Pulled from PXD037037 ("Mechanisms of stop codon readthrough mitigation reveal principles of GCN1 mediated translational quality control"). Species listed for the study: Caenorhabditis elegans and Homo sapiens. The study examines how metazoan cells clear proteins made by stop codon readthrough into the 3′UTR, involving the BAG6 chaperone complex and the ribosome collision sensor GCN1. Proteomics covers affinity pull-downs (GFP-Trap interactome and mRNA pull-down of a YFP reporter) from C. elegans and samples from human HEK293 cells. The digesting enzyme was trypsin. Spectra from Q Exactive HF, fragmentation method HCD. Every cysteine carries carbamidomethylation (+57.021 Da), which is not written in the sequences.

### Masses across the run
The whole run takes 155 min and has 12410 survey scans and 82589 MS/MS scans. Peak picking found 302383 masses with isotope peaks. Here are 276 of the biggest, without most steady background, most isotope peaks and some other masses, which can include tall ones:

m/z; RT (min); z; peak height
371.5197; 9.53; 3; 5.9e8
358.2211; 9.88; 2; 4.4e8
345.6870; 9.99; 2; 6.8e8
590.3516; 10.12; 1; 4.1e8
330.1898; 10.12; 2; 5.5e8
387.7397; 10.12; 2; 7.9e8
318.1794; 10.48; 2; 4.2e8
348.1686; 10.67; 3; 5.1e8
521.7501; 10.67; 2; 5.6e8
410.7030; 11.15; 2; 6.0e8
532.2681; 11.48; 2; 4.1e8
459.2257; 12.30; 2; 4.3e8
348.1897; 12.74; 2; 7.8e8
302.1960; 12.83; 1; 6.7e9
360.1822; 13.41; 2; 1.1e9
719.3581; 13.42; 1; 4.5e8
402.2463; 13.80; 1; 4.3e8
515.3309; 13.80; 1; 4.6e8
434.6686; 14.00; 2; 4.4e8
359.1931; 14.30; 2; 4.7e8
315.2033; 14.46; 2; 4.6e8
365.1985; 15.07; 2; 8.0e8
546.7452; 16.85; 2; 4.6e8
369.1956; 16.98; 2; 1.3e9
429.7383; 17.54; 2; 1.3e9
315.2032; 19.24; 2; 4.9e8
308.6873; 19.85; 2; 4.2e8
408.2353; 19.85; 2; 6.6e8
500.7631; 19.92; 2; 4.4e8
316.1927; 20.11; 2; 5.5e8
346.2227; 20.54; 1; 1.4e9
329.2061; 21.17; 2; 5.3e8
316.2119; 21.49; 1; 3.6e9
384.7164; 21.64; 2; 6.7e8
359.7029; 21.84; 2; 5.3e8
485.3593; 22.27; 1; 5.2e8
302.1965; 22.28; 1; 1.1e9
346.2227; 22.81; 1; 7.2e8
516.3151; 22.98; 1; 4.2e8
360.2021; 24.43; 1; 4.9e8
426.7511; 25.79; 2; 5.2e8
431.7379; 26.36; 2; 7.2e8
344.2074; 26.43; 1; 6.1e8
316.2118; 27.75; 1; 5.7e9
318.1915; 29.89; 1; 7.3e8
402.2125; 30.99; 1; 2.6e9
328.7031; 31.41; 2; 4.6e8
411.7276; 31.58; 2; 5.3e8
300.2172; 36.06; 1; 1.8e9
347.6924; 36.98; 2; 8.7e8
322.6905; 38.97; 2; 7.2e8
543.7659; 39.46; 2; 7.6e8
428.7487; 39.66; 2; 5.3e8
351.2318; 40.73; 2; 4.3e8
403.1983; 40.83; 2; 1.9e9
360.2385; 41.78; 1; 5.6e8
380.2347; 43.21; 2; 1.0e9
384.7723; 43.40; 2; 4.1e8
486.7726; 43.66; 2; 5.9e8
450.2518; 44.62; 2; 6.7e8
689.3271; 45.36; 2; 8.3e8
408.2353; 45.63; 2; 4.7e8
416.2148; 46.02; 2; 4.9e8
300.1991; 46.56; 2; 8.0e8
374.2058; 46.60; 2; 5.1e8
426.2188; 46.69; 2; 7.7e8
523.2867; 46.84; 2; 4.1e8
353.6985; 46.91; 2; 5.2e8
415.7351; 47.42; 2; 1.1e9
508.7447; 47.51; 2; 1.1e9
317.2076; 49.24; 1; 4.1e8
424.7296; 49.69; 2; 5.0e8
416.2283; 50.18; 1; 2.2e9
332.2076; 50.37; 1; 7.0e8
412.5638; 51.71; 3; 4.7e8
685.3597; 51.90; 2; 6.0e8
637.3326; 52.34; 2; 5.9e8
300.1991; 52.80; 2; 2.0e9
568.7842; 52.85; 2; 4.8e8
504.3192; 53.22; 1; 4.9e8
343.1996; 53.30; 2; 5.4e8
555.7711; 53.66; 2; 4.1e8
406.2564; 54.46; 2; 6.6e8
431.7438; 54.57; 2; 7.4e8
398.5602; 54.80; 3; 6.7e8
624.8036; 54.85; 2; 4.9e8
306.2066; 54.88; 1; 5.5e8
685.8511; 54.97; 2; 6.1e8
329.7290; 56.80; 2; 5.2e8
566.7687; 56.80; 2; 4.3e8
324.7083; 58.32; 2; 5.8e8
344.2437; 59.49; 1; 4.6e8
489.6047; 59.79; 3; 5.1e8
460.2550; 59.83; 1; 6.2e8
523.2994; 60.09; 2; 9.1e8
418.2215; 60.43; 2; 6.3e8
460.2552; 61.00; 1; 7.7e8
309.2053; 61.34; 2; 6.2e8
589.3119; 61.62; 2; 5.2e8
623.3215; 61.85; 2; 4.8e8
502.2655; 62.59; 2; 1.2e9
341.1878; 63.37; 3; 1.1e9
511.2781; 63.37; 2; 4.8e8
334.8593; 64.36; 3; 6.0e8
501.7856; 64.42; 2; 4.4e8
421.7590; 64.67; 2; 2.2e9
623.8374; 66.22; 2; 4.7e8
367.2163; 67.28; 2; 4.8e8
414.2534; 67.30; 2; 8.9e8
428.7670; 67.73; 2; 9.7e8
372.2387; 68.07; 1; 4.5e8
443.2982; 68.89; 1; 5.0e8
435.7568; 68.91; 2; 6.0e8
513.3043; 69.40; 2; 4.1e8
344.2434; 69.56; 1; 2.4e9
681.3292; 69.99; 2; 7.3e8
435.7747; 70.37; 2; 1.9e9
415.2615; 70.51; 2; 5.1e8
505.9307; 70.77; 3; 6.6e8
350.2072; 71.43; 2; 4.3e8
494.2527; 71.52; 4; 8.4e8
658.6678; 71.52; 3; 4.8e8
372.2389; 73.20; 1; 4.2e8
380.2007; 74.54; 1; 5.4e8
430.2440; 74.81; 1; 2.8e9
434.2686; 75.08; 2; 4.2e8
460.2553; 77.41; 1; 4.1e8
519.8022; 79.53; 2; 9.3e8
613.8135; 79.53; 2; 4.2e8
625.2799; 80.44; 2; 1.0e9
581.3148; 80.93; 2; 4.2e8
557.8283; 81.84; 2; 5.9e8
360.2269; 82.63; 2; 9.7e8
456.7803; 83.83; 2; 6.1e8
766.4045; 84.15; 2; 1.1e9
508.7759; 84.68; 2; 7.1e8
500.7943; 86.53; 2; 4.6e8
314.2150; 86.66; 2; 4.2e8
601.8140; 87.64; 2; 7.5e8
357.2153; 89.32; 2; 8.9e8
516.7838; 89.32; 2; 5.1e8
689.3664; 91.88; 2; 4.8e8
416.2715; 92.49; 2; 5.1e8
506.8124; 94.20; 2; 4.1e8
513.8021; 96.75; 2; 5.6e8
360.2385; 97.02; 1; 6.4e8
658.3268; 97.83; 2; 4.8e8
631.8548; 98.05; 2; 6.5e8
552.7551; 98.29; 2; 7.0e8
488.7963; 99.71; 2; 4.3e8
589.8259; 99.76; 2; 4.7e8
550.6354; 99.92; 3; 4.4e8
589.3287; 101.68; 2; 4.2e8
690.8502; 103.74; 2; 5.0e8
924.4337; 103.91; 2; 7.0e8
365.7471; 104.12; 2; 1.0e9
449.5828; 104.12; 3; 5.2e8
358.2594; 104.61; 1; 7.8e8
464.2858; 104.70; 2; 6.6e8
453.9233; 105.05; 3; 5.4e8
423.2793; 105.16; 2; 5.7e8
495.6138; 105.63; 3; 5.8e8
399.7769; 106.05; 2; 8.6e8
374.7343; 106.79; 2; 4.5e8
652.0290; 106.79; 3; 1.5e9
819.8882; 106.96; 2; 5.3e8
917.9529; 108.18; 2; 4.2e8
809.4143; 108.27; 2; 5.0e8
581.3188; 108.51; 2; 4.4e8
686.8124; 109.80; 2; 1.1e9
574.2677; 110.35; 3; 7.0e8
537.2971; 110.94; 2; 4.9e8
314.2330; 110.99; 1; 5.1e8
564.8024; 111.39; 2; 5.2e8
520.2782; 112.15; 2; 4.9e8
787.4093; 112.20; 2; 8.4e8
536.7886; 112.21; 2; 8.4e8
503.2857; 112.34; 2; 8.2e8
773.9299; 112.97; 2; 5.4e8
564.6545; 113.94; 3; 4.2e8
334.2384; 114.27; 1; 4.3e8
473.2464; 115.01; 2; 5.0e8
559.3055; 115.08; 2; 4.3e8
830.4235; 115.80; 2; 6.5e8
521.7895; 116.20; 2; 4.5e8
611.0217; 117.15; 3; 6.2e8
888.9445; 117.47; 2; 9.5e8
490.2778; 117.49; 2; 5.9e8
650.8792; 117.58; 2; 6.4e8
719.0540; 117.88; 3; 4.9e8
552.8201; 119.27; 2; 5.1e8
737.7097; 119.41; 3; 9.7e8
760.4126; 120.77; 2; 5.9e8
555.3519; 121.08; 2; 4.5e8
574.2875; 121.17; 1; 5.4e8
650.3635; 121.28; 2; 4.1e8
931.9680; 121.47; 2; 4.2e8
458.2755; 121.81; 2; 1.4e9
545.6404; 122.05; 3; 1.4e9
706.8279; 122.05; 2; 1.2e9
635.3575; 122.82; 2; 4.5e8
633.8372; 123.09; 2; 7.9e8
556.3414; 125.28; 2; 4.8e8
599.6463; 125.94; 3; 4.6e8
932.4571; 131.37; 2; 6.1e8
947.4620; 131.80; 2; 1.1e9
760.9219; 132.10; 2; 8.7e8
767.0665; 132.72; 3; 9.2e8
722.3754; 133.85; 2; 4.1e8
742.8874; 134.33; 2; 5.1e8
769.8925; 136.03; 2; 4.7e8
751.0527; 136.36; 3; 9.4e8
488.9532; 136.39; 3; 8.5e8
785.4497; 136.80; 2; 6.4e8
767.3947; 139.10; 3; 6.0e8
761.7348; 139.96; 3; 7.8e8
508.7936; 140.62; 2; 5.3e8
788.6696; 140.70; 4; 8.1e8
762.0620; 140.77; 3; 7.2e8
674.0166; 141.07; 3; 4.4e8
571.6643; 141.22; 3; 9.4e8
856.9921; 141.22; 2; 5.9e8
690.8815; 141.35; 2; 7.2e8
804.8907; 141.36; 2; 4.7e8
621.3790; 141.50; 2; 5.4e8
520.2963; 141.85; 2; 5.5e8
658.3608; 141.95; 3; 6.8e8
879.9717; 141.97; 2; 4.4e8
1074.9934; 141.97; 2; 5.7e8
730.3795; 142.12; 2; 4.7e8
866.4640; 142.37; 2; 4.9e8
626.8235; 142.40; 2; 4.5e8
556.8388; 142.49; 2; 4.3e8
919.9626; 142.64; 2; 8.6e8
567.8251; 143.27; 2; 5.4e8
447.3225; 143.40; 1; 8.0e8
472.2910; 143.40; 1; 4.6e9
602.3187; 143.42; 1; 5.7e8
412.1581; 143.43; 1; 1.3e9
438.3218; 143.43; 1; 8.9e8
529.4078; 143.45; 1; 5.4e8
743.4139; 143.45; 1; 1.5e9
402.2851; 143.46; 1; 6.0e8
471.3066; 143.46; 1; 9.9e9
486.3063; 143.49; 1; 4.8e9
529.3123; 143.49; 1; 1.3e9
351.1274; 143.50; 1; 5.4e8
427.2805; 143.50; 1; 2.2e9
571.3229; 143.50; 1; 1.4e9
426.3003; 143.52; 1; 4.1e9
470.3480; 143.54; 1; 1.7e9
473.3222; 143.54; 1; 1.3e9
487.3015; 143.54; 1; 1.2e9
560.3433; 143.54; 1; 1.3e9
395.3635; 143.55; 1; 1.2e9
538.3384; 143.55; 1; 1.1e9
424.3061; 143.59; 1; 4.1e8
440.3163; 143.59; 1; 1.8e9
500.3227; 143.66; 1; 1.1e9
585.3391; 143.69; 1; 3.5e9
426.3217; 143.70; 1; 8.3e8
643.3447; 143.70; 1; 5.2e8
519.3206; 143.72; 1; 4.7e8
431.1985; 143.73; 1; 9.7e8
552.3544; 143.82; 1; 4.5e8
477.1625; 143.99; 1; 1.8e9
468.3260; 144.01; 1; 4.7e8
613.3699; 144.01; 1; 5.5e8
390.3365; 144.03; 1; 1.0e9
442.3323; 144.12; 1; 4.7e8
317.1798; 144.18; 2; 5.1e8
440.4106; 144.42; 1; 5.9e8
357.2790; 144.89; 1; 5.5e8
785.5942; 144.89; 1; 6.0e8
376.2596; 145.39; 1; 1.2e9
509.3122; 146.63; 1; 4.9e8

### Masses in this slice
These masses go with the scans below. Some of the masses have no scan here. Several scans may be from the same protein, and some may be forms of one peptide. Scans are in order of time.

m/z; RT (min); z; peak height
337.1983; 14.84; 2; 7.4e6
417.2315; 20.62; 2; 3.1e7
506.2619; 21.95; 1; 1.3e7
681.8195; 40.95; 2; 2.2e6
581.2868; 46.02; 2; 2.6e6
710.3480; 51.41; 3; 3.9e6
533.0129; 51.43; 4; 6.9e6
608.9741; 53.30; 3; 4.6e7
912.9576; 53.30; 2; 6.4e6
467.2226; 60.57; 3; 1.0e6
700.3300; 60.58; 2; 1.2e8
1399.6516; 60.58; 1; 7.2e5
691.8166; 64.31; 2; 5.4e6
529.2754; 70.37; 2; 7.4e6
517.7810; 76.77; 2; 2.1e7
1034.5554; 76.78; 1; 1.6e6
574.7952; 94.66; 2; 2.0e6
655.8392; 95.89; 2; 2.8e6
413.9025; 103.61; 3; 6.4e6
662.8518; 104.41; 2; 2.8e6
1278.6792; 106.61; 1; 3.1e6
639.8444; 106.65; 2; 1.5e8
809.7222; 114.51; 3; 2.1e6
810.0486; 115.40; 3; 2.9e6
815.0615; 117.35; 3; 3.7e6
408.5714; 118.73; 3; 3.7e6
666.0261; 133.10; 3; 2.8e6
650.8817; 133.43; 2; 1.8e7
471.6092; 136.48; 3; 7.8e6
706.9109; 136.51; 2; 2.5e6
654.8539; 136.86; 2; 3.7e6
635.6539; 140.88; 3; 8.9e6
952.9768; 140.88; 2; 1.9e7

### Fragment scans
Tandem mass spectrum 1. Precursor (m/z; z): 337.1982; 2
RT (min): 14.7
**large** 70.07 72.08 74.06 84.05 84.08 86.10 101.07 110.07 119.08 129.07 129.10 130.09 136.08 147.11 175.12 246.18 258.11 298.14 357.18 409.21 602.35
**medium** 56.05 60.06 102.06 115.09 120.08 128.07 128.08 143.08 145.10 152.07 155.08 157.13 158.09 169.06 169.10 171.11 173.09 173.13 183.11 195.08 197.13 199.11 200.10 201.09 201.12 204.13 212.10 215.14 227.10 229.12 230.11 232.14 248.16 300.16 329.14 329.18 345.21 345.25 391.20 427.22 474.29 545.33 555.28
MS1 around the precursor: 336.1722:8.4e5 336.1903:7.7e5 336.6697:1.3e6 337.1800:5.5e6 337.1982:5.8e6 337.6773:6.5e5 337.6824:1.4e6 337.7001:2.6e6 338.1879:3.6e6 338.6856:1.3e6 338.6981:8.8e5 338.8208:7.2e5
Assignments: 72.08 imm(V) | 84.05 imm(E-H2O) | 84.08 imm(K-NH3) | 101.07 a2 | 102.06 imm(E) | 129.07 b2 | 129.10 y1-H2O | 130.09 y1-NH3 | 147.11 y1 | 200.10 b3 | 246.18 y2 | 258.11 internal GAE | 300.16 internal AEV | 329.14 b4 | 345.25 y3 | 357.18 internal GAEV | 474.29 y4 | 545.33 y5 | 602.35 y6
Leading candidate: AGAEVVK
Confidence: 0.99
Source protein: Tyrosine--tRNA ligase (yars-1, G5ED95)

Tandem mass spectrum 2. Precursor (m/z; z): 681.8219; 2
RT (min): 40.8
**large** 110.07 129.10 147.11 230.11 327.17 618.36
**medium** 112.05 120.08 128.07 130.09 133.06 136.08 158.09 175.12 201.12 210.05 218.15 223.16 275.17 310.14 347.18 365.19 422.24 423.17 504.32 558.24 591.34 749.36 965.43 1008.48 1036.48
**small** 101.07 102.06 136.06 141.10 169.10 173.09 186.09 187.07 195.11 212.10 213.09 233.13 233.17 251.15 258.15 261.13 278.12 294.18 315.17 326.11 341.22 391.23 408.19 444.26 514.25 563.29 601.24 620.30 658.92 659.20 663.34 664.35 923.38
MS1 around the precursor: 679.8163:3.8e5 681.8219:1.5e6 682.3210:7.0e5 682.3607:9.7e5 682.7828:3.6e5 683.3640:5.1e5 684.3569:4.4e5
Assignments: no assignments
Leading candidate: unidentified

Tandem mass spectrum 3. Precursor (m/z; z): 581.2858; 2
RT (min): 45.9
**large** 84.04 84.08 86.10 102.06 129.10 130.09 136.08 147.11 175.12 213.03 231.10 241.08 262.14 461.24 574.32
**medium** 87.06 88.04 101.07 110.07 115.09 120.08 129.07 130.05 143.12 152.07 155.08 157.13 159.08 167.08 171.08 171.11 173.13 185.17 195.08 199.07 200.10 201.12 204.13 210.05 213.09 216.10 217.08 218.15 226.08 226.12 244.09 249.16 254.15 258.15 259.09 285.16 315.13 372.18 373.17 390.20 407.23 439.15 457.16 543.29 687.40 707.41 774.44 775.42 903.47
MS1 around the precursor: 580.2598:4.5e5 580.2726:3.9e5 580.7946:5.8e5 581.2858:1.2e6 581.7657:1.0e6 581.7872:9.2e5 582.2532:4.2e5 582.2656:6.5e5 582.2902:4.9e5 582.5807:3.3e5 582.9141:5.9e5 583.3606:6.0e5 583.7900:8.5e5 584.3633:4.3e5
Assignments: 84.04 imm(E-H2O) | 84.08 imm(K-NH3) | 86.10 imm(L/I) | 88.04 imm(D) | 101.07 imm(Q) | 102.06 a1 | 129.10 y1-H2O | 130.09 y1-NH3 | 147.11 y1 | 173.13 internal SL-CO | 199.07 internal ES-H2O | 200.10 internal AQ | 201.12 internal SL | 216.10 internal QD-CO | 217.08 internal ES | 231.10 a2 | 241.08 b2-H2O | 244.09 internal QD | 259.09 b2 | 262.14 y2 | 315.13 internal AQD | 373.17 y3-NH3 | 390.20 y3 | 457.16 b4-H2O | 461.24 y4 | 574.32 y5 | 687.40 y6 | 774.44 y7 | 903.47 y8
Leading candidate: EEESLIAQDK
Confidence: 0.99
Source protein: EF-hand domain-containing protein (calu-2, Q9TYS8)

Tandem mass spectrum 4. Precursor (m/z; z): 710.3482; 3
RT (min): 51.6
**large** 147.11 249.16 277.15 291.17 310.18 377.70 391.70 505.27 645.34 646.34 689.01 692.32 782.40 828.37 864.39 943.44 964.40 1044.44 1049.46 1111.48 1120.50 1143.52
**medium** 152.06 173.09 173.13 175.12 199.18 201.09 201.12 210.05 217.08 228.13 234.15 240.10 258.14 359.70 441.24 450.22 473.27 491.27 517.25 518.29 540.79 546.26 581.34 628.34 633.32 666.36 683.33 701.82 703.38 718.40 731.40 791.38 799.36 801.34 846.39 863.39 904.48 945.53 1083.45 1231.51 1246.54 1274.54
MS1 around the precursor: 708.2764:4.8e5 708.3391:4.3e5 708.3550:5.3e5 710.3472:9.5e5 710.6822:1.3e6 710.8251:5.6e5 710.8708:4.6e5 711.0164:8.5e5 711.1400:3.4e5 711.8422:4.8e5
Assignments: 147.11 y1 | 234.15 y2 | 258.14 y5-NH3 2+ | 291.17 y3 | 391.70 b6 2+ | 441.24 b7 2+ | 505.27 b8 2+ | 540.79 b9 2+ | 546.26 b4 | 581.34 b5-CH4SO | 633.32 b11 2+ | 645.34 b5 | 689.01 precursor-CH4SO 3+ | 718.40 b6-CH4SO | 782.40 b6 | 799.36 b14 2+ | 846.39 y8-H2O | 863.39 b15 2+ | 864.39 y8 | 1049.46 y10 | 1120.50 y11
Leading candidate: M[Oxidation]REIVHVQAGQCGN[Deamidated]QIGSK
Confidence: 0.95
Source protein: Tubulin beta-2 chain (tbb-2, P52275)

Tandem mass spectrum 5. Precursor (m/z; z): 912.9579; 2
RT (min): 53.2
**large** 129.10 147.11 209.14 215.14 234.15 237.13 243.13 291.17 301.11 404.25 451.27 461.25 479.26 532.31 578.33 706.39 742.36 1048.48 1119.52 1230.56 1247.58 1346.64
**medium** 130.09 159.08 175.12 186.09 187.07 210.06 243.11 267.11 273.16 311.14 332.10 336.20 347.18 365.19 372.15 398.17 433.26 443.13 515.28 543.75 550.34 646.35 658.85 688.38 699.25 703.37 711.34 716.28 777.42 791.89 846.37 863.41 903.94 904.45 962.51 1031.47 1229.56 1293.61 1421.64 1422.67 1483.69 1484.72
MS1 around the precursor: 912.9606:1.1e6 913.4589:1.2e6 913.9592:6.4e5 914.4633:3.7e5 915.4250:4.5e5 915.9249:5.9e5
Relative to scan 4, this peptide measures about 304.12 Da lighter. The peaks in common include that scan's y1, y2 and y3. Shifted by that mass, divided by the ion's charge: that scan's b15 2+ to 711.34 (b13 2+ here).
Assignments: 129.10 y1-H2O | 130.09 y1-NH3 | 147.11 y1 | 186.09 internal GQ | 209.14 internal VH-CO | 215.14 a2 | 234.15 y2 | 237.13 internal VH | 243.11 internal NQ | 243.13 b2 | 273.16 y3-H2O | 291.17 y3 | 332.10 internal CGN | 336.20 internal VHV | 365.19 internal HVQ | 404.25 y4 | 451.27 a4 | 461.25 b4-H2O | 479.26 b4 | 515.28 y5-NH3 | 532.31 y5 | 550.34 a5 | 578.33 b5 | 646.35 y6 | 688.38 b6-H2O | 703.37 y7 | 706.39 b6 | 711.34 b13 2+ | 742.36 y14 2+ | 777.42 b7 | 791.89 y15 2+ | 846.37 y8-NH3 | 863.41 y8 | 903.94 precursor-H2O 2+ | 904.45 precursor-NH3 2+ | 962.51 b9 | 1031.47 y10-NH3 | 1048.48 y10 | 1119.52 y11 | 1229.56 y12-H2O | 1230.56 y12-NH3 | 1247.58 y12 | 1293.61 b12 | 1346.64 y13 | 1421.64 b13 | 1483.69 y14
Leading candidate: EIVHVQAGQCGNQIGSK
Confidence: 0.99
Source protein: Tubulin beta-2 chain (tbb-2, P52275)

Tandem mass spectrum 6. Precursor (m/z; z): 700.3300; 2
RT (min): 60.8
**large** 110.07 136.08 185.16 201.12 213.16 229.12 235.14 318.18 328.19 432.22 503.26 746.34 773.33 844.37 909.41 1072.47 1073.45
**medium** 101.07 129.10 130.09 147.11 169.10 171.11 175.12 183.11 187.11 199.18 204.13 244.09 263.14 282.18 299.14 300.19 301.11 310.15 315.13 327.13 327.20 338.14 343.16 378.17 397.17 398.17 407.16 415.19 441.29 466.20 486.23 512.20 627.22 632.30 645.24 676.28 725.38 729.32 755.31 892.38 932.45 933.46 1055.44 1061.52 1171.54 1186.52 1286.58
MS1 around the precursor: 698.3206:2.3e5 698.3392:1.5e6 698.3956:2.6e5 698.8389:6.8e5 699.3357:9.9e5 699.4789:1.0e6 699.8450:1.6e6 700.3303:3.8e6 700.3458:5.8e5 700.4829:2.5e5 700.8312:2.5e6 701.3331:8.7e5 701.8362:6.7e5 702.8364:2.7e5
Assignments: 129.10 y1-H2O | 130.09 y1-NH3 | 136.08 imm(Y) | 147.11 y1 | 187.11 y2-NH3 | 201.12 a2 | 204.13 y2 | 229.12 b2 | 235.14 internal VY-CO | 244.09 internal NE | 263.14 internal VY | 299.14 internal YY-CO | 300.19 a3 | 315.13 internal NEA | 318.18 y3 | 327.13 internal YY | 328.19 b3 | 378.17 internal DVY | 407.16 internal YNE | 415.19 y4-NH3 | 432.22 y4 | 486.23 y5-NH3 | 503.26 y5 | 632.30 y6 | 729.32 y7-NH3 | 746.34 y7 | 892.38 y8-NH3 | 909.41 y8 | 1055.44 y9-NH3 | 1072.47 y9 | 1171.54 y10
Leading candidate: IDVYYNEANNGK
Confidence: 0.99
Source protein: Tubulin beta-2 chain (tbb-2, P52275)

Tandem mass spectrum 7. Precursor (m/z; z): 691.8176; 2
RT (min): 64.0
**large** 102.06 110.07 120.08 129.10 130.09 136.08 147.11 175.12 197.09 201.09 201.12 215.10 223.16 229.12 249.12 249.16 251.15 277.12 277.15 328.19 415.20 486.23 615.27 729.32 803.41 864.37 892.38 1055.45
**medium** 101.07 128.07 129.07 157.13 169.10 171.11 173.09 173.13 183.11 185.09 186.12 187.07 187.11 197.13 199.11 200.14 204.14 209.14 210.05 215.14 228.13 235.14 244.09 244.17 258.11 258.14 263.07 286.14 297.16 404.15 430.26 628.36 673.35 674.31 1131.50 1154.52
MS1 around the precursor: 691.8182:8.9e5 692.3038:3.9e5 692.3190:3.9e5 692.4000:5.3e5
Assignments: 102.06 imm(E) | 129.10 y1-H2O | 130.09 y1-NH3 | 136.08 imm(Y) | 147.11 y1 | 186.12 y2-H2O | 187.11 y2-NH3 | 201.12 a2 | 204.14 y2 | 229.12 b2 | 328.19 b3 | 415.20 y4 | 486.23 y5 | 615.27 y6 | 729.32 y7 | 892.38 y8 | 1055.45 y9 | 1154.52 y10
Leading candidate: IDVYYNEANN[Ammonia-loss]GK
Confidence: 0.35
Competing matches: IDVYYNEAN[Ammonia-loss]NGK - 0.35
Source protein: Tubulin beta-2 chain (tbb-2, P52275), if the peptide is right

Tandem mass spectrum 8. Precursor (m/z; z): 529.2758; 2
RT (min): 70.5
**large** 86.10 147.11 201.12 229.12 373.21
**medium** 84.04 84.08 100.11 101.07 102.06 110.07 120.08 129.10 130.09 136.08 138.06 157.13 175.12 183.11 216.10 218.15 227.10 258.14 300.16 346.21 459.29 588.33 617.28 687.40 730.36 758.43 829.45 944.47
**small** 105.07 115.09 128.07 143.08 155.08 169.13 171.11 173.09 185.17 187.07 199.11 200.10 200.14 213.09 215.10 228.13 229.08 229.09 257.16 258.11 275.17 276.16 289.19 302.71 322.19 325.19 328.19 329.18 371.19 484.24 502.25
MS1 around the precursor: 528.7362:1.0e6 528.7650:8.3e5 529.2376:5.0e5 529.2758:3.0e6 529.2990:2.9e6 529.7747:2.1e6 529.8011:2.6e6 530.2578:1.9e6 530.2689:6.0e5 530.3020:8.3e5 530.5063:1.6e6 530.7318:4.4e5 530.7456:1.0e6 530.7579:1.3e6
Assignments: 84.04 imm(E-H2O) | 84.08 imm(K-NH3) | 86.10 imm(L/I) | 102.06 imm(E) | 129.10 y1-H2O | 130.09 y1-NH3 | 147.11 y1 | 199.11 internal EP-CO | 201.12 a2 | 215.10 internal DV | 227.10 internal EP | 229.12 b2 | 258.14 y2-H2O | 276.16 y2 | 328.19 b3 | 373.21 y3 | 484.24 y4-H2O | 502.25 y4 | 617.28 y5 | 730.36 y6
Leading candidate: IDVLDEPEK
Confidence: 0.99
Source protein: Tyrosine--tRNA ligase (yars-1, G5ED95)
Probably co-isolated: LDAAVELAQK (2+, m/z 529.30): 275.17 y2 | 300.16 b3 | 346.21 y3 | 371.19 b4 | 459.29 y4 | 588.33 y5 | 687.40 y6

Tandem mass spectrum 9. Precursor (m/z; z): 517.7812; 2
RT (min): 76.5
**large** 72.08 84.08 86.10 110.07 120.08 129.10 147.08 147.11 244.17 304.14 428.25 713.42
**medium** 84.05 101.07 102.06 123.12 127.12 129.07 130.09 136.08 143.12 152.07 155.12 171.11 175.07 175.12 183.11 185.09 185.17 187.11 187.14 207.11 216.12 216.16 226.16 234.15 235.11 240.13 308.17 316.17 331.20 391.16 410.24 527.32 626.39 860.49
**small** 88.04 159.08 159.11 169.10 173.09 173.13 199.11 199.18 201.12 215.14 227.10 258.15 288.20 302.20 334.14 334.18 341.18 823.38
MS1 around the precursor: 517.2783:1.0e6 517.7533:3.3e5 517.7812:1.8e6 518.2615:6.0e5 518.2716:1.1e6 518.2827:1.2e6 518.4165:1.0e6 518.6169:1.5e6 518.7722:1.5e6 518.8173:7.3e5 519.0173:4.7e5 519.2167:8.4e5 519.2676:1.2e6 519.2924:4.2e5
Assignments: 72.08 imm(V) | 84.08 imm(K-NH3) | 120.08 imm(F) | 129.10 y1-H2O | 130.09 y1-NH3 | 147.08 a2 | 147.11 y1 | 159.11 internal SV-CO | 169.10 internal SV-H2O | 175.07 b2 | 185.09 internal PS | 187.11 internal SV | 207.11 internal SF-CO | 226.16 y2-H2O | 235.11 internal SF | 244.17 y2 | 316.17 internal FSV-H2O | 331.20 y3 | 334.18 internal FSV | 391.16 b4-H2O | 410.24 y4-H2O | 428.25 y4 | 527.32 y5 | 626.39 y6 | 713.42 y7 | 860.49 y8
Leading candidate: SSFSVVPSPK
Confidence: 0.99
Source protein: Tubulin beta-2 chain (tbb-2, P52275)

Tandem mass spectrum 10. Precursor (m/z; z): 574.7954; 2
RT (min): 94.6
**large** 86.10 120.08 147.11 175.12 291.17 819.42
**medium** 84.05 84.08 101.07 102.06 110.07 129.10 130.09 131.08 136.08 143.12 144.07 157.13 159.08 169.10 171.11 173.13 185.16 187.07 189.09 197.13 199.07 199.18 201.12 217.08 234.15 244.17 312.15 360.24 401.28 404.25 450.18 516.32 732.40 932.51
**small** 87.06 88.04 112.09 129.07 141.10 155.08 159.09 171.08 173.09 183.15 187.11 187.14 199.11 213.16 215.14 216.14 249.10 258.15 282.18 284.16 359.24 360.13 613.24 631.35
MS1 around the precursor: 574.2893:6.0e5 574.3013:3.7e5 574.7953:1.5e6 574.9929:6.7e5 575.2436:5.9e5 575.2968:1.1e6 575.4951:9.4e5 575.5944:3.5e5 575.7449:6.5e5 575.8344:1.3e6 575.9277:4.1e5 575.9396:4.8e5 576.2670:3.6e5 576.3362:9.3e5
Assignments: 86.10 imm(L/I) | 88.04 a1 | 112.09 imm(R-NH3) | 175.12 y1 | 189.09 a2 | 199.07 b2-H2O | 217.08 b2 | 312.15 b3-H2O | 401.28 y3 | 516.32 y4 | 631.35 y5 | 732.40 y6 | 819.42 y7 | 932.51 y8
Leading candidate: DTISTDDILR
Confidence: 0.99
Source protein: Vacuolar-sorting protein SNF8 (vps-22, Q18258)

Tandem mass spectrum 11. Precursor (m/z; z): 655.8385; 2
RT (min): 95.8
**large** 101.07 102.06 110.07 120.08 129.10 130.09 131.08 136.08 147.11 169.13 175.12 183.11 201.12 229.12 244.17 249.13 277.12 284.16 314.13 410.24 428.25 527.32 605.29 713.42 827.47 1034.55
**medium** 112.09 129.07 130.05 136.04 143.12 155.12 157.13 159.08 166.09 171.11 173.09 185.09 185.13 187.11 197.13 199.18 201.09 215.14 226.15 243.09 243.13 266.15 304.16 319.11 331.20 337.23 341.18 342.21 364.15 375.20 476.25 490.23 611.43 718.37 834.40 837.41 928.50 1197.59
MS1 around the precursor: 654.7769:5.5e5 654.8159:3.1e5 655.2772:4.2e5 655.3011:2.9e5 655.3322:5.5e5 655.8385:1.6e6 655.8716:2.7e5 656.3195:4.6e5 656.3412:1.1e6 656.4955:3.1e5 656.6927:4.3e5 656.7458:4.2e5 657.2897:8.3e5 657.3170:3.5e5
Compared with scan 9, the neutral mass is about 276.11 Da heavier. The peaks in common include that scan's y1, y2, y3, y4, y5 and y7.
Assignments: 120.08 imm(F) | 129.10 y1-H2O | 130.09 y1-NH3 | 147.11 y1 | 226.15 y2-H2O | 244.17 y2 | 249.13 a2 | 266.15 internal VPS-H2O | 277.12 b2 | 284.16 internal VPS | 331.20 y3 | 364.15 b3 | 410.24 y4-H2O | 428.25 y4 | 527.32 y5 | 713.42 y7 | 1034.55 y10 | 1197.59 y11
Leading candidate: IM[Dioxidation]SSFSVVPSPK
Confidence: 0.90
Source protein: Tubulin beta-2 chain (tbb-2, P52275)

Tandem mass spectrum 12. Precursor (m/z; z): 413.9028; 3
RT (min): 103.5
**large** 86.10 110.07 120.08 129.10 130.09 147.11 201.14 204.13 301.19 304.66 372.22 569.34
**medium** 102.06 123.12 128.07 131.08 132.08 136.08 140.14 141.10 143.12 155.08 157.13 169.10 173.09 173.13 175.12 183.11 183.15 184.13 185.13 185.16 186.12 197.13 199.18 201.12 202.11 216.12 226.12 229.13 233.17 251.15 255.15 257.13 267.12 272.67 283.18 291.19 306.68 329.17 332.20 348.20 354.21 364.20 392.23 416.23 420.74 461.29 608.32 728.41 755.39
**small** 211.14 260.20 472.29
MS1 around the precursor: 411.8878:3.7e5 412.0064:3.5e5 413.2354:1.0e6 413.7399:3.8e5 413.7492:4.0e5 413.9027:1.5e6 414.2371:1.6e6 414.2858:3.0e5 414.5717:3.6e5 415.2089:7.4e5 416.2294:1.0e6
Assignments: 86.10 imm(L/I) | 110.07 imm(H) | 120.08 imm(F) | 129.10 y1-H2O | 130.09 y1-NH3 | 141.10 internal AP-CO | 147.11 y1 | 155.08 internal PG | 157.13 internal IA-CO | 169.10 internal AP | 183.15 a2 | 185.13 internal IA | 186.12 y2-H2O | 204.13 y2 | 211.14 b2 | 226.12 internal APG | 251.15 internal LH | 283.18 y3-H2O | 301.19 y3 | 304.66 b5 2+ | 348.20 b3 | 354.21 y4-H2O | 372.22 y4 | 461.29 b4 | 608.32 b5 | 755.39 b6
Leading candidate: PLHLM[Oxidation]FIAPGK
Confidence: 0.99
Source protein: Tyrosine--tRNA ligase (yars-1, G5ED95)

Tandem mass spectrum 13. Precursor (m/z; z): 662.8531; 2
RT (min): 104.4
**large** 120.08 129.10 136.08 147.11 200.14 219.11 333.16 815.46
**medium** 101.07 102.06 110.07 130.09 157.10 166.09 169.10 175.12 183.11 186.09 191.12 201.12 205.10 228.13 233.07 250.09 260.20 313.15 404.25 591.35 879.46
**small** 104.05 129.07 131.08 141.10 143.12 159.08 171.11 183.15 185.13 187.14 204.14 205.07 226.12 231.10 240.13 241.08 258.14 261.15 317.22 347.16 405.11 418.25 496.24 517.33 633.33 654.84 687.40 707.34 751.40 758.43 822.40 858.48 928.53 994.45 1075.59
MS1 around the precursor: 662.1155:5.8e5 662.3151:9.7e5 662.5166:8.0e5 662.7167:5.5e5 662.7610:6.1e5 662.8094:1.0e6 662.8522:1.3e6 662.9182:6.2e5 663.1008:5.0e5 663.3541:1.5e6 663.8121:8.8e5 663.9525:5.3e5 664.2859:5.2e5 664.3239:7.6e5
Assignments: 101.07 internal GA-CO | 104.05 imm(M) | 120.08 imm(F) | 129.07 internal GA | 129.10 y1-H2O | 130.09 y1-NH3 | 131.08 internal AS-CO | 143.12 internal IG-CO | 147.11 y1 | 159.08 internal AS | 171.11 internal IG | 183.11 internal LS-H2O | 186.09 internal AN | 191.12 a2 | 200.14 internal NI-CO | 201.12 internal LS | 219.11 b2 | 228.13 internal NI | 240.13 internal LSG-H2O | 258.14 internal LSG | 260.20 y2 | 317.22 y3 | 333.16 b3 | 404.25 y4 | 517.33 y5 | 751.40 y7 | 815.46 y9-CH4SO | 879.46 y9
Leading candidate: FANIGASM[Oxidation]LSGLK
Confidence: 0.99
Source protein: Major facilitator superfamily (MFS) profile domain-containing protein (C46C2.2, Q18655)

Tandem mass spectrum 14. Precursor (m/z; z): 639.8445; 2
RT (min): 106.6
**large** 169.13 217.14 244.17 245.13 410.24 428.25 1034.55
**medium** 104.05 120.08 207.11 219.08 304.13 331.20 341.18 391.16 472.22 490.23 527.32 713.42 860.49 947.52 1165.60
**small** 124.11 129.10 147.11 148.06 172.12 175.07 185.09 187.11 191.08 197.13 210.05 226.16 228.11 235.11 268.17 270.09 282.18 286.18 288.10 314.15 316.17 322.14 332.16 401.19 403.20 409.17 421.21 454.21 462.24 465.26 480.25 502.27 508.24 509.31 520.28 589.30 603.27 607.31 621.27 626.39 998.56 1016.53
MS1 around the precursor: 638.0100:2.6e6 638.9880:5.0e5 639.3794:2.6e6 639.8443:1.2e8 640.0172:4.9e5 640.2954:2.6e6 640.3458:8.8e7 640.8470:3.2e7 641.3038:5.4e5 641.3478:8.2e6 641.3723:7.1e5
Relative to scan 11, the neutral mass is about 31.99 Da lighter. Recurring here: that scan's y1, y2, y3, y4, y5, y7 and y10. Shifted by that mass: that scan's b2 to 245.13, b3 to 332.16, y11 to 1165.60.
Assignments: 104.05 imm(M) | 120.08 imm(F) | 129.10 y1-H2O | 147.11 y1 | 169.13 internal VP-CO | 175.07 internal SS | 185.09 internal PS | 187.11 internal SV | 191.08 internal MS-CO | 197.13 internal VP | 207.11 internal SF-CO | 217.14 a2 | 219.08 internal MS | 226.16 y2-H2O | 235.11 internal SF | 244.17 y2 | 245.13 b2 | 268.17 internal SVV-H2O | 286.18 internal SVV | 304.13 internal SSF-H2O | 314.15 b3-H2O | 322.14 internal SSF | 331.20 y3 | 332.16 b3 | 401.19 b4-H2O | 409.17 internal SSFS | 410.24 y4-H2O | 421.21 internal SFSV | 428.25 y4 | 465.26 y9-H2O 2+ | 509.31 y5-H2O | 527.32 y5 | 626.39 y6 | 713.42 y7 | 860.49 y8 | 947.52 y9 | 1034.55 y10 | 1165.60 y11
Leading candidate: IMSSFSVVPSPK
Confidence: 0.99
Source protein: Tubulin beta-2 chain (tbb-2, P52275)

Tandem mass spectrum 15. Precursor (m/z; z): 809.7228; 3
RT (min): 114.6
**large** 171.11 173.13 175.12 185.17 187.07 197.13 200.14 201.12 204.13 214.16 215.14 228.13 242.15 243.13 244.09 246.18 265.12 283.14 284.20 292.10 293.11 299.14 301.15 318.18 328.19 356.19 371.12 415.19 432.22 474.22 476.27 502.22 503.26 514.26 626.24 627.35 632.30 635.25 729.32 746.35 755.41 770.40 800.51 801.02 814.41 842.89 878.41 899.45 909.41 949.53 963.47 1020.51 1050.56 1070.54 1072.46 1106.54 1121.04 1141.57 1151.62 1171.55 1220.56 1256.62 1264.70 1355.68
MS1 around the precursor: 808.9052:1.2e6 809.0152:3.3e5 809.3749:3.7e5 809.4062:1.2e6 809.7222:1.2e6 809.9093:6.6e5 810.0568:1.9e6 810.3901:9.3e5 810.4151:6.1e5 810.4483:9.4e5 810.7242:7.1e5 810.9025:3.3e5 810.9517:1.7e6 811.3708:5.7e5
Relative to scan 6, this peptide measures about 1027.50 Da heavier. Shared peaks include scan 6's y3, y4, y5, y6, y7, y8, y9 and y10. Moved by the same mass: scan 6's b2 to 1256.62 (b11 here), b3 to 1355.68 (b12 here).
Assignments: 187.07 b2 | 204.13 y2 | 301.15 y3-NH3 | 318.18 y3 | 371.12 b4-H2O | 415.19 y4-NH3 | 432.22 y4 | 474.22 a5 | 502.22 b5 | 503.26 y5 | 514.26 internal ERID | 632.30 y6 | 729.32 y7-NH3 | 746.35 y7 | 842.89 y14 2+ | 899.45 y15 2+ | 909.41 y8 | 963.47 y16 2+ | 1072.46 y9 | 1121.04 y19 2+ | 1171.55 y10 | 1256.62 b11 | 1355.68 b12
Leading candidate: GESDLQLERIDVYYNEANNGK
Confidence: 0.99
Source protein: a variant or close relative of Tubulin beta-2 chain (tbb-2, P52275)
Probably co-isolated: NIQLTTGTTTITLDK (2+, m/z 810.45): 228.13 b2 | 356.19 b3 | 949.53 y9 | 1151.62 y11 | 1264.70 y12

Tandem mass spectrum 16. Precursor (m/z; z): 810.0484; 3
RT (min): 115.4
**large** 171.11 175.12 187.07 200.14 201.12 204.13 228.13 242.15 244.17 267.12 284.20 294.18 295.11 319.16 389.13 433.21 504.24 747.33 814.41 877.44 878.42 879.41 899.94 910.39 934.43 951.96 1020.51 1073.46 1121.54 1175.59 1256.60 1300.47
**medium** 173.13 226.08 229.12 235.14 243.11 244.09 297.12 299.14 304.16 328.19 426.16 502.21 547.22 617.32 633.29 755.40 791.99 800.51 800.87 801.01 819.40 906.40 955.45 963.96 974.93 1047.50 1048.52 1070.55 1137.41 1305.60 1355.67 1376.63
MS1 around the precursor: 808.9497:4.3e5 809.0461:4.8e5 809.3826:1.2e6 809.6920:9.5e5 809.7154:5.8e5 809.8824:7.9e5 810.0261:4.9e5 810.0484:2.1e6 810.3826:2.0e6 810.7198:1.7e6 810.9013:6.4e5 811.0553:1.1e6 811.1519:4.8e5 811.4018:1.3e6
Compared with scan 15, the neutral mass is about 0.98 Da heavier. The peaks in common include scan 15's b2, b5, b11, b12 and y2. Shifted by that mass: scan 15's y3 to 319.16, y4 to 433.21, y5 to 504.24, y6 to 633.29, y7 to 747.33.
Assignments: 187.07 b2 | 204.13 y2 | 319.16 y3 | 328.19 internal IDV | 389.13 b4 | 433.21 y4 | 502.21 b5 | 504.24 y5 | 633.29 y6 | 747.33 y7 | 899.94 y15 2+ | 910.39 y8 | 955.45 y16-NH3 2+ | 963.96 y16 2+ | 1020.51 y17 2+ | 1073.46 y9 | 1121.54 y19 2+ | 1256.60 b11 | 1355.67 b12
Leading candidate: GESDLQLERIDVYYNEANN[Deamidated]GK
Confidence: 0.99
Source protein: a variant or close relative of Tubulin beta-2 chain (tbb-2, P52275)

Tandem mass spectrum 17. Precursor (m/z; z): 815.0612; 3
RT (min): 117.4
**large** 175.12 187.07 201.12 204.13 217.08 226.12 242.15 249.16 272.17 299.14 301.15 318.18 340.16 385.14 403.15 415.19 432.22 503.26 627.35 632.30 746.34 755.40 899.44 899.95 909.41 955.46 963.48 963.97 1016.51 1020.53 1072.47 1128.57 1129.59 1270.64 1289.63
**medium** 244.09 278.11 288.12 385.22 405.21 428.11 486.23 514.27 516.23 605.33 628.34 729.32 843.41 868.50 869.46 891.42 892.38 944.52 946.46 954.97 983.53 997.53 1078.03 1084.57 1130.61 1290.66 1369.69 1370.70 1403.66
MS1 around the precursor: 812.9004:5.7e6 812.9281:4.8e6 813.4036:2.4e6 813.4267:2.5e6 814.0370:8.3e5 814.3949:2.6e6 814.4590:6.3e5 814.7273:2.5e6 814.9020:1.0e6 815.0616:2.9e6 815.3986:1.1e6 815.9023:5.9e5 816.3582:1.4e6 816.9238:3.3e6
Assignments: 187.07 b2 | 204.13 y2 | 217.08 internal TD | 242.15 internal LQ | 244.09 internal NE | 278.11 internal YN | 288.12 b3 | 301.15 y3-NH3 | 318.18 y3 | 385.14 b4-H2O | 385.22 internal RID | 403.15 b4 | 415.19 y4-NH3 | 432.22 y4 | 486.23 y5-NH3 | 503.26 y5 | 516.23 b5 | 632.30 y6 | 729.32 y7-NH3 | 746.34 y7 | 892.38 y8-NH3 | 899.44 y15 2+ | 899.95 y15 2+ 13C | 909.41 y8 | 954.97 y16-NH3 2+ | 955.46 y16-NH3 2+ 13C | 963.48 y16 2+ | 963.97 y16 2+ 13C | 1072.47 y9 | 1369.69 b12 | 1370.70 b12 13C
Leading candidate: GETDLQLERIDVYYNEANNGK via the M+2 peak
Confidence: 0.99
Source protein: Tubulin beta-2 chain (tbb-2, P52275)

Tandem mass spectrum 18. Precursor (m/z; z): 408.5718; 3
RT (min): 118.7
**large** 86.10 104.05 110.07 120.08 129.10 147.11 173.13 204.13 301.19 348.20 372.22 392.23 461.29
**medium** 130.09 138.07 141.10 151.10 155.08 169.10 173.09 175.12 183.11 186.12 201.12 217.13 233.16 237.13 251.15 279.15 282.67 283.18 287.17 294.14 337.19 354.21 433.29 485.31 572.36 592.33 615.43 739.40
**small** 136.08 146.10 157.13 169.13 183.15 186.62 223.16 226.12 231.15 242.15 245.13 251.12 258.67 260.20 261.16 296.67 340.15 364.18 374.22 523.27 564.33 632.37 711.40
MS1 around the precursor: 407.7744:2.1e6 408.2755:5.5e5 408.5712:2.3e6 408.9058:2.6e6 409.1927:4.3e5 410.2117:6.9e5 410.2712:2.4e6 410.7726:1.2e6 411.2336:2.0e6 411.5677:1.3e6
Relative to scan 12, this peptide measures about 15.99 Da lighter. The peaks in common include scan 12's b3, b4, y1, y2, y3 and y4. Shifted by that mass, divided by the ion's charge: that scan's b5 to 592.33, b5 2+ to 296.67, b6 to 739.40.
Assignments: 86.10 imm(L/I) | 104.05 imm(M) | 110.07 imm(H) | 120.08 imm(F) | 129.10 y1-H2O | 130.09 y1-NH3 | 141.10 internal AP-CO | 147.11 y1 | 151.10 y3 2+ | 155.08 internal PG | 169.10 internal AP | 183.15 a2 | 186.12 y2-H2O | 186.62 y4 2+ | 204.13 y2 | 223.16 internal LH-CO | 226.12 internal APG | 231.15 b4 2+ | 233.16 internal FI-CO | 251.15 internal LH | 261.16 internal FI | 283.18 y3-H2O | 296.67 b5 2+ | 301.19 y3 | 348.20 b3 | 354.21 y4-H2O | 372.22 y4 | 433.29 a4 | 461.29 b4 | 485.31 y5 | 564.33 a5 | 592.33 b5 | 632.37 y6 | 711.40 a6 | 739.40 b6
Leading candidate: PLHLMFIAPGK
Confidence: 0.99
Source protein: Tyrosine--tRNA ligase (yars-1, G5ED95)

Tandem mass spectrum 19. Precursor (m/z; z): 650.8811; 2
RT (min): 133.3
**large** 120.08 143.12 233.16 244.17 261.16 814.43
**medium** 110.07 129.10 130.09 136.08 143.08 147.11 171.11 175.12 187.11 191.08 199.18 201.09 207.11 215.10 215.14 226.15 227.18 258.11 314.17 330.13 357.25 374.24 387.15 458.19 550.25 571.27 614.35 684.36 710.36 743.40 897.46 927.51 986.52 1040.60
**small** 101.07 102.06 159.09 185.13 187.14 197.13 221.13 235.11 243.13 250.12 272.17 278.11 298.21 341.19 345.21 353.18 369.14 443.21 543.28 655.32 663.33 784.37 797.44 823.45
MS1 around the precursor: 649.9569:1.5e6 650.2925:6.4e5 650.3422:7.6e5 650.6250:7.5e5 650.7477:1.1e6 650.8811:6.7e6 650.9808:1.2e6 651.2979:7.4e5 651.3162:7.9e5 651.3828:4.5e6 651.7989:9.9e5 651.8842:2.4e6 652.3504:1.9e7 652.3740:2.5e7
Assignments: 101.07 imm(Q) | 102.06 imm(E) | 120.08 imm(F) | 129.10 y1-H2O | 130.09 y1-NH3 | 147.11 y1 | 185.13 internal LA | 199.18 internal IL-CO | 201.09 internal AE | 226.15 y2-H2O | 227.18 internal IL | 233.16 a2 | 244.17 y2 | 258.11 internal EQ | 261.16 b2 | 298.21 internal ILA | 314.17 internal LAE | 330.13 internal AEE | 357.25 y3 | 369.14 internal EEQ-H2O | 374.24 b3 | 387.15 internal EEQ | 443.21 internal LAEE | 458.19 internal AEEQ | 614.35 y5 | 743.40 y6 | 814.43 y7 | 927.51 y8 | 1040.60 y9
Leading candidate: IFILAEEQLPK
Confidence: 0.99
Source protein: Tyrosine--tRNA ligase (yars-1, G5ED95)

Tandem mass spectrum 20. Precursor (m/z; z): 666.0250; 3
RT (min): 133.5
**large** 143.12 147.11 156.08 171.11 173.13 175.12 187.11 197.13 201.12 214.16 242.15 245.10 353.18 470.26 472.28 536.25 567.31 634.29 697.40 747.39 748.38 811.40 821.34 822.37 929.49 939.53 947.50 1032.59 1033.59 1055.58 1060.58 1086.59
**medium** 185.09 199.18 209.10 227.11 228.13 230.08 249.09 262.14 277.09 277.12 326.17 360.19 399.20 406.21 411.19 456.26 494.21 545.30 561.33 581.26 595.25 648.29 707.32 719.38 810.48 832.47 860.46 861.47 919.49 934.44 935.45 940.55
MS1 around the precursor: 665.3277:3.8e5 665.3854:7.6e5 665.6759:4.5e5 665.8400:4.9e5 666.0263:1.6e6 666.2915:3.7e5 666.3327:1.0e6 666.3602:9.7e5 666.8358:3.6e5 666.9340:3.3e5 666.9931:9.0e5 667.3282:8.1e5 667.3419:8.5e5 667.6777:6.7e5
Assignments: 147.11 y1 | 187.11 y3 2+ | 242.15 internal LAG | 406.21 y7 2+ | 456.26 b4 | 470.26 y4 | 536.25 internal PM[Oxidation]PPP | 567.31 y5 | 697.40 b7 | 810.48 b8 | 811.40 y7 | 939.53 b9 | 1086.59 b10
Leading candidate: RIADLAGIEFVPM[Oxidation]PPPEK
Confidence: 0.99
Source protein: Major facilitator superfamily (MFS) profile domain-containing protein (C46C2.2, Q18655)

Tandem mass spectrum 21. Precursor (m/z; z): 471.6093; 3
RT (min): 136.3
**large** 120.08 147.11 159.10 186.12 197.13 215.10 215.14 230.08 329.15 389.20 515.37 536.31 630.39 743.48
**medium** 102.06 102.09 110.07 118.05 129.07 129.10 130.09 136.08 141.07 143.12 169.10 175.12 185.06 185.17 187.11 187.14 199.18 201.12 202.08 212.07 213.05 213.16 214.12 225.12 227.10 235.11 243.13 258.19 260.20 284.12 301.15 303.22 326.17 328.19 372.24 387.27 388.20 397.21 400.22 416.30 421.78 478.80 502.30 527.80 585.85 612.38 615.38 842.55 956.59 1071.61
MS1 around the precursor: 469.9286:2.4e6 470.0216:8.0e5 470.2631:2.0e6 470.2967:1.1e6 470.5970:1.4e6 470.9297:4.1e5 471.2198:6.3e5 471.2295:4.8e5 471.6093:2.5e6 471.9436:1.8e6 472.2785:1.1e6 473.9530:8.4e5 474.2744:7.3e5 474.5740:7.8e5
Assignments: 102.06 a1 | 129.10 y1-H2O | 130.09 y1-NH3 | 147.11 y1 | 185.17 internal LV-CO | 186.12 internal NV-CO | 187.11 internal VD-CO | 202.08 internal DN-CO | 213.16 internal LV | 214.12 internal NV | 215.10 internal VD | 215.14 a2 | 225.12 b2-H2O | 230.08 internal DN | 243.13 b2 | 258.19 y4 2+ | 303.22 y2 | 328.19 internal LVD | 329.15 internal VDN | 372.24 y6 2+ | 416.30 y3 | 421.78 y7 2+ | 478.80 y8 2+ | 515.37 y4 | 527.80 y9-NH3 2+ | 536.31 y9 2+ | 585.85 y10 2+ | 612.38 y5-H2O | 630.39 y5 | 743.48 y6 | 842.55 y7 | 956.59 y8 | 1071.61 y9
Leading candidate: ELVDNVLDVIRK
Confidence: 0.99
Source protein: Tubulin beta-2 chain (tbb-2, P52275)

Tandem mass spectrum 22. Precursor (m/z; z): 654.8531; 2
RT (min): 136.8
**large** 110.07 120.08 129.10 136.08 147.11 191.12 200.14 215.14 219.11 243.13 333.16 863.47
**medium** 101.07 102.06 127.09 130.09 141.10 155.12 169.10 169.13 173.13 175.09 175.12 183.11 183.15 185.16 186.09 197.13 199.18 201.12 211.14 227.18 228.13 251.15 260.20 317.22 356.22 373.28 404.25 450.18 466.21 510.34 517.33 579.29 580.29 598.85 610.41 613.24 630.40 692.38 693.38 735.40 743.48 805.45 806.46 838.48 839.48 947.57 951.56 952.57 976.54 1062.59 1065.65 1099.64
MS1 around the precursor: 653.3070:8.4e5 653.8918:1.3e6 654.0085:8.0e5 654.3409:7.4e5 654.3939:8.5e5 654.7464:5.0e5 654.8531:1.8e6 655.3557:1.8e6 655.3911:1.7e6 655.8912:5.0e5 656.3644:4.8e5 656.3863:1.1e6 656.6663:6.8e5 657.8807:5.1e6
Against scan 13, this peptide measures about 16.00 Da lighter. Shared peaks include scan 13's b2, b3, y1, y2, y3, y4 and y5. Shifted by that mass: scan 13's y7 to 735.40, y9 to 863.47.
Assignments: 120.08 imm(F) | 129.10 y1-H2O | 130.09 y1-NH3 | 147.11 y1 | 191.12 a2 | 219.11 b2 | 260.20 y2 | 317.22 y3 | 333.16 b3 | 404.25 y4 | 517.33 y5 | 735.40 y7 | 806.46 y8 | 863.47 y9 | 976.54 y10
Leading candidate: FANIGASMLSGLK
Confidence: 0.99
Source protein: Major facilitator superfamily (MFS) profile domain-containing protein (C46C2.2, Q18655)

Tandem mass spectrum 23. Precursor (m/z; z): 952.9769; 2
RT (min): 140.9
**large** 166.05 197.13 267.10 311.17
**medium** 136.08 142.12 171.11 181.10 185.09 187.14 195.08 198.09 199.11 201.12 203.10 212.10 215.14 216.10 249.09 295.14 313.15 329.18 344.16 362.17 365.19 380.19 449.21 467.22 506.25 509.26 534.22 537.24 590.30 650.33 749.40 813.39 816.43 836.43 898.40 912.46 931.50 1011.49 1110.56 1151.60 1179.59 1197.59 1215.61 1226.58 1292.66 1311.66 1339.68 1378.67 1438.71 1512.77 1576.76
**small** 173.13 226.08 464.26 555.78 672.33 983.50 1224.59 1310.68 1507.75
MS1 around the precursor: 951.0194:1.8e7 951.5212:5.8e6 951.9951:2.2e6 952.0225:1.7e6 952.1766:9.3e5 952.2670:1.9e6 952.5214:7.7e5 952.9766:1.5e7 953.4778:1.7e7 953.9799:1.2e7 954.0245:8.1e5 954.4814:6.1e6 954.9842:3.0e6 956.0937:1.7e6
Assignments: 136.08 imm(Y) | 166.05 y1 | 171.11 internal PT-CO | 173.13 internal SL-CO | 181.10 internal PT-H2O | 187.14 a2 | 197.13 b2-H2O | 198.09 internal TN-H2O | 199.11 internal PT | 201.12 internal SL | 203.10 y2-CH4SO | 212.10 internal NP | 215.14 b2 | 216.10 internal TN | 249.09 y2-H2O | 267.10 y2 | 295.14 internal TNP-H2O | 311.17 b3-H2O | 313.15 internal TNP | 329.18 b3 | 362.17 y3-H2O | 365.19 internal LNH | 380.19 y3 | 449.21 y4-H2O | 464.26 internal NHLV | 467.22 y4 | 534.22 internal PTYGD | 672.33 b6-H2O | 816.43 y7 | 912.46 y8-H2O | 1197.59 y11-H2O | 1215.61 y11 | 1226.58 b11 | 1311.66 a12 | 1339.68 b12 | 1378.67 y12 | 1507.75 b14-H2O | 1512.77 y14-CH4SO | 1576.76 y14
Leading candidate: LTNPTYGDLNHLVSLTM[Oxidation]
Confidence: 0.99
Source protein: Tubulin beta-2 chain (tbb-2, P52275)

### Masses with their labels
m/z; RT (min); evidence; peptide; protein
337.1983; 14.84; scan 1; AGAEVVK; yars-1
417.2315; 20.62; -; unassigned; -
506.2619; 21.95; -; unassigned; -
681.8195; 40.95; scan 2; unassigned; -
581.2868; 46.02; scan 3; EEESLIAQDK; calu-2
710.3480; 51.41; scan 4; M[Oxidation]REIVHVQAGQCGN[Deamidated]QIGSK; tbb-2
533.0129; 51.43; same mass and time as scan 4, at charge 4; M[Oxidation]REIVHVQAGQCGN[Deamidated]QIGSK; tbb-2
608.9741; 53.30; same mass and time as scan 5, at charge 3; EIVHVQAGQCGNQIGSK; tbb-2
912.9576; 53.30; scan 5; EIVHVQAGQCGNQIGSK; tbb-2
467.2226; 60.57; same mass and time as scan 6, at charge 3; IDVYYNEANNGK; tbb-2
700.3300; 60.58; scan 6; IDVYYNEANNGK; tbb-2
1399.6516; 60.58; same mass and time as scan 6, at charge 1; IDVYYNEANNGK; tbb-2
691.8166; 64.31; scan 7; IDVYYNEANN[Ammonia-loss]GK (only a guess); tbb-2, if the peptide is right
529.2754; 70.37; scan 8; IDVLDEPEK; yars-1
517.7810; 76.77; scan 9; SSFSVVPSPK; tbb-2
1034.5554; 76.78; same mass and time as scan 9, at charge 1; SSFSVVPSPK; tbb-2
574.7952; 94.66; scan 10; DTISTDDILR; vps-22
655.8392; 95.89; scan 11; IM[Dioxidation]SSFSVVPSPK; tbb-2
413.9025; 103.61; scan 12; PLHLM[Oxidation]FIAPGK; yars-1
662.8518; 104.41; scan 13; FANIGASM[Oxidation]LSGLK; C46C2.2
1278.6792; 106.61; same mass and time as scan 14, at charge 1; IMSSFSVVPSPK; tbb-2
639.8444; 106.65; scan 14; IMSSFSVVPSPK; tbb-2
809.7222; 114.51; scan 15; GESDLQLERIDVYYNEANNGK; a variant or close relative of tbb-2
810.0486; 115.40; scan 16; GESDLQLERIDVYYNEANN[Deamidated]GK; a variant or close relative of tbb-2
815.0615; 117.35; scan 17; GETDLQLERIDVYYNEANNGK via the M+2 peak; tbb-2
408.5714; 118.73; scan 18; PLHLMFIAPGK; yars-1
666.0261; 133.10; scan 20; RIADLAGIEFVPM[Oxidation]PPPEK; C46C2.2
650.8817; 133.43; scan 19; IFILAEEQLPK; yars-1
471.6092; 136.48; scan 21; ELVDNVLDVIRK; tbb-2
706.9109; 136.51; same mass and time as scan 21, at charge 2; ELVDNVLDVIRK; tbb-2
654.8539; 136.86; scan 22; FANIGASMLSGLK; C46C2.2
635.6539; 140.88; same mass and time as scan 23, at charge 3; LTNPTYGDLNHLVSLTM[Oxidation]; tbb-2
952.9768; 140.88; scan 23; LTNPTYGDLNHLVSLTM[Oxidation]; tbb-2

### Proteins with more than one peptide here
- Scans 1, 8, 12, 18 and 19: 4 peptides of Tyrosine--tRNA ligase (yars-1, G5ED95). These scans cover residues 159-165, 202-212, 243-251 and 403-413 of its 722 residues.
- Scans 4, 5, 6, 9, 11, 14, 15, 16, 17, 21 and 23: 9 peptides of Tubulin beta-2 chain (tbb-2, P52275) or of its close relatives. Scan 7 may belong here too.
- Scans 13, 20 and 22: 2 peptides of Major facilitator superfamily (MFS) profile domain-containing protein (C46C2.2, Q18655). These scans cover residues 263-280 and 440-452 of its 520 residues.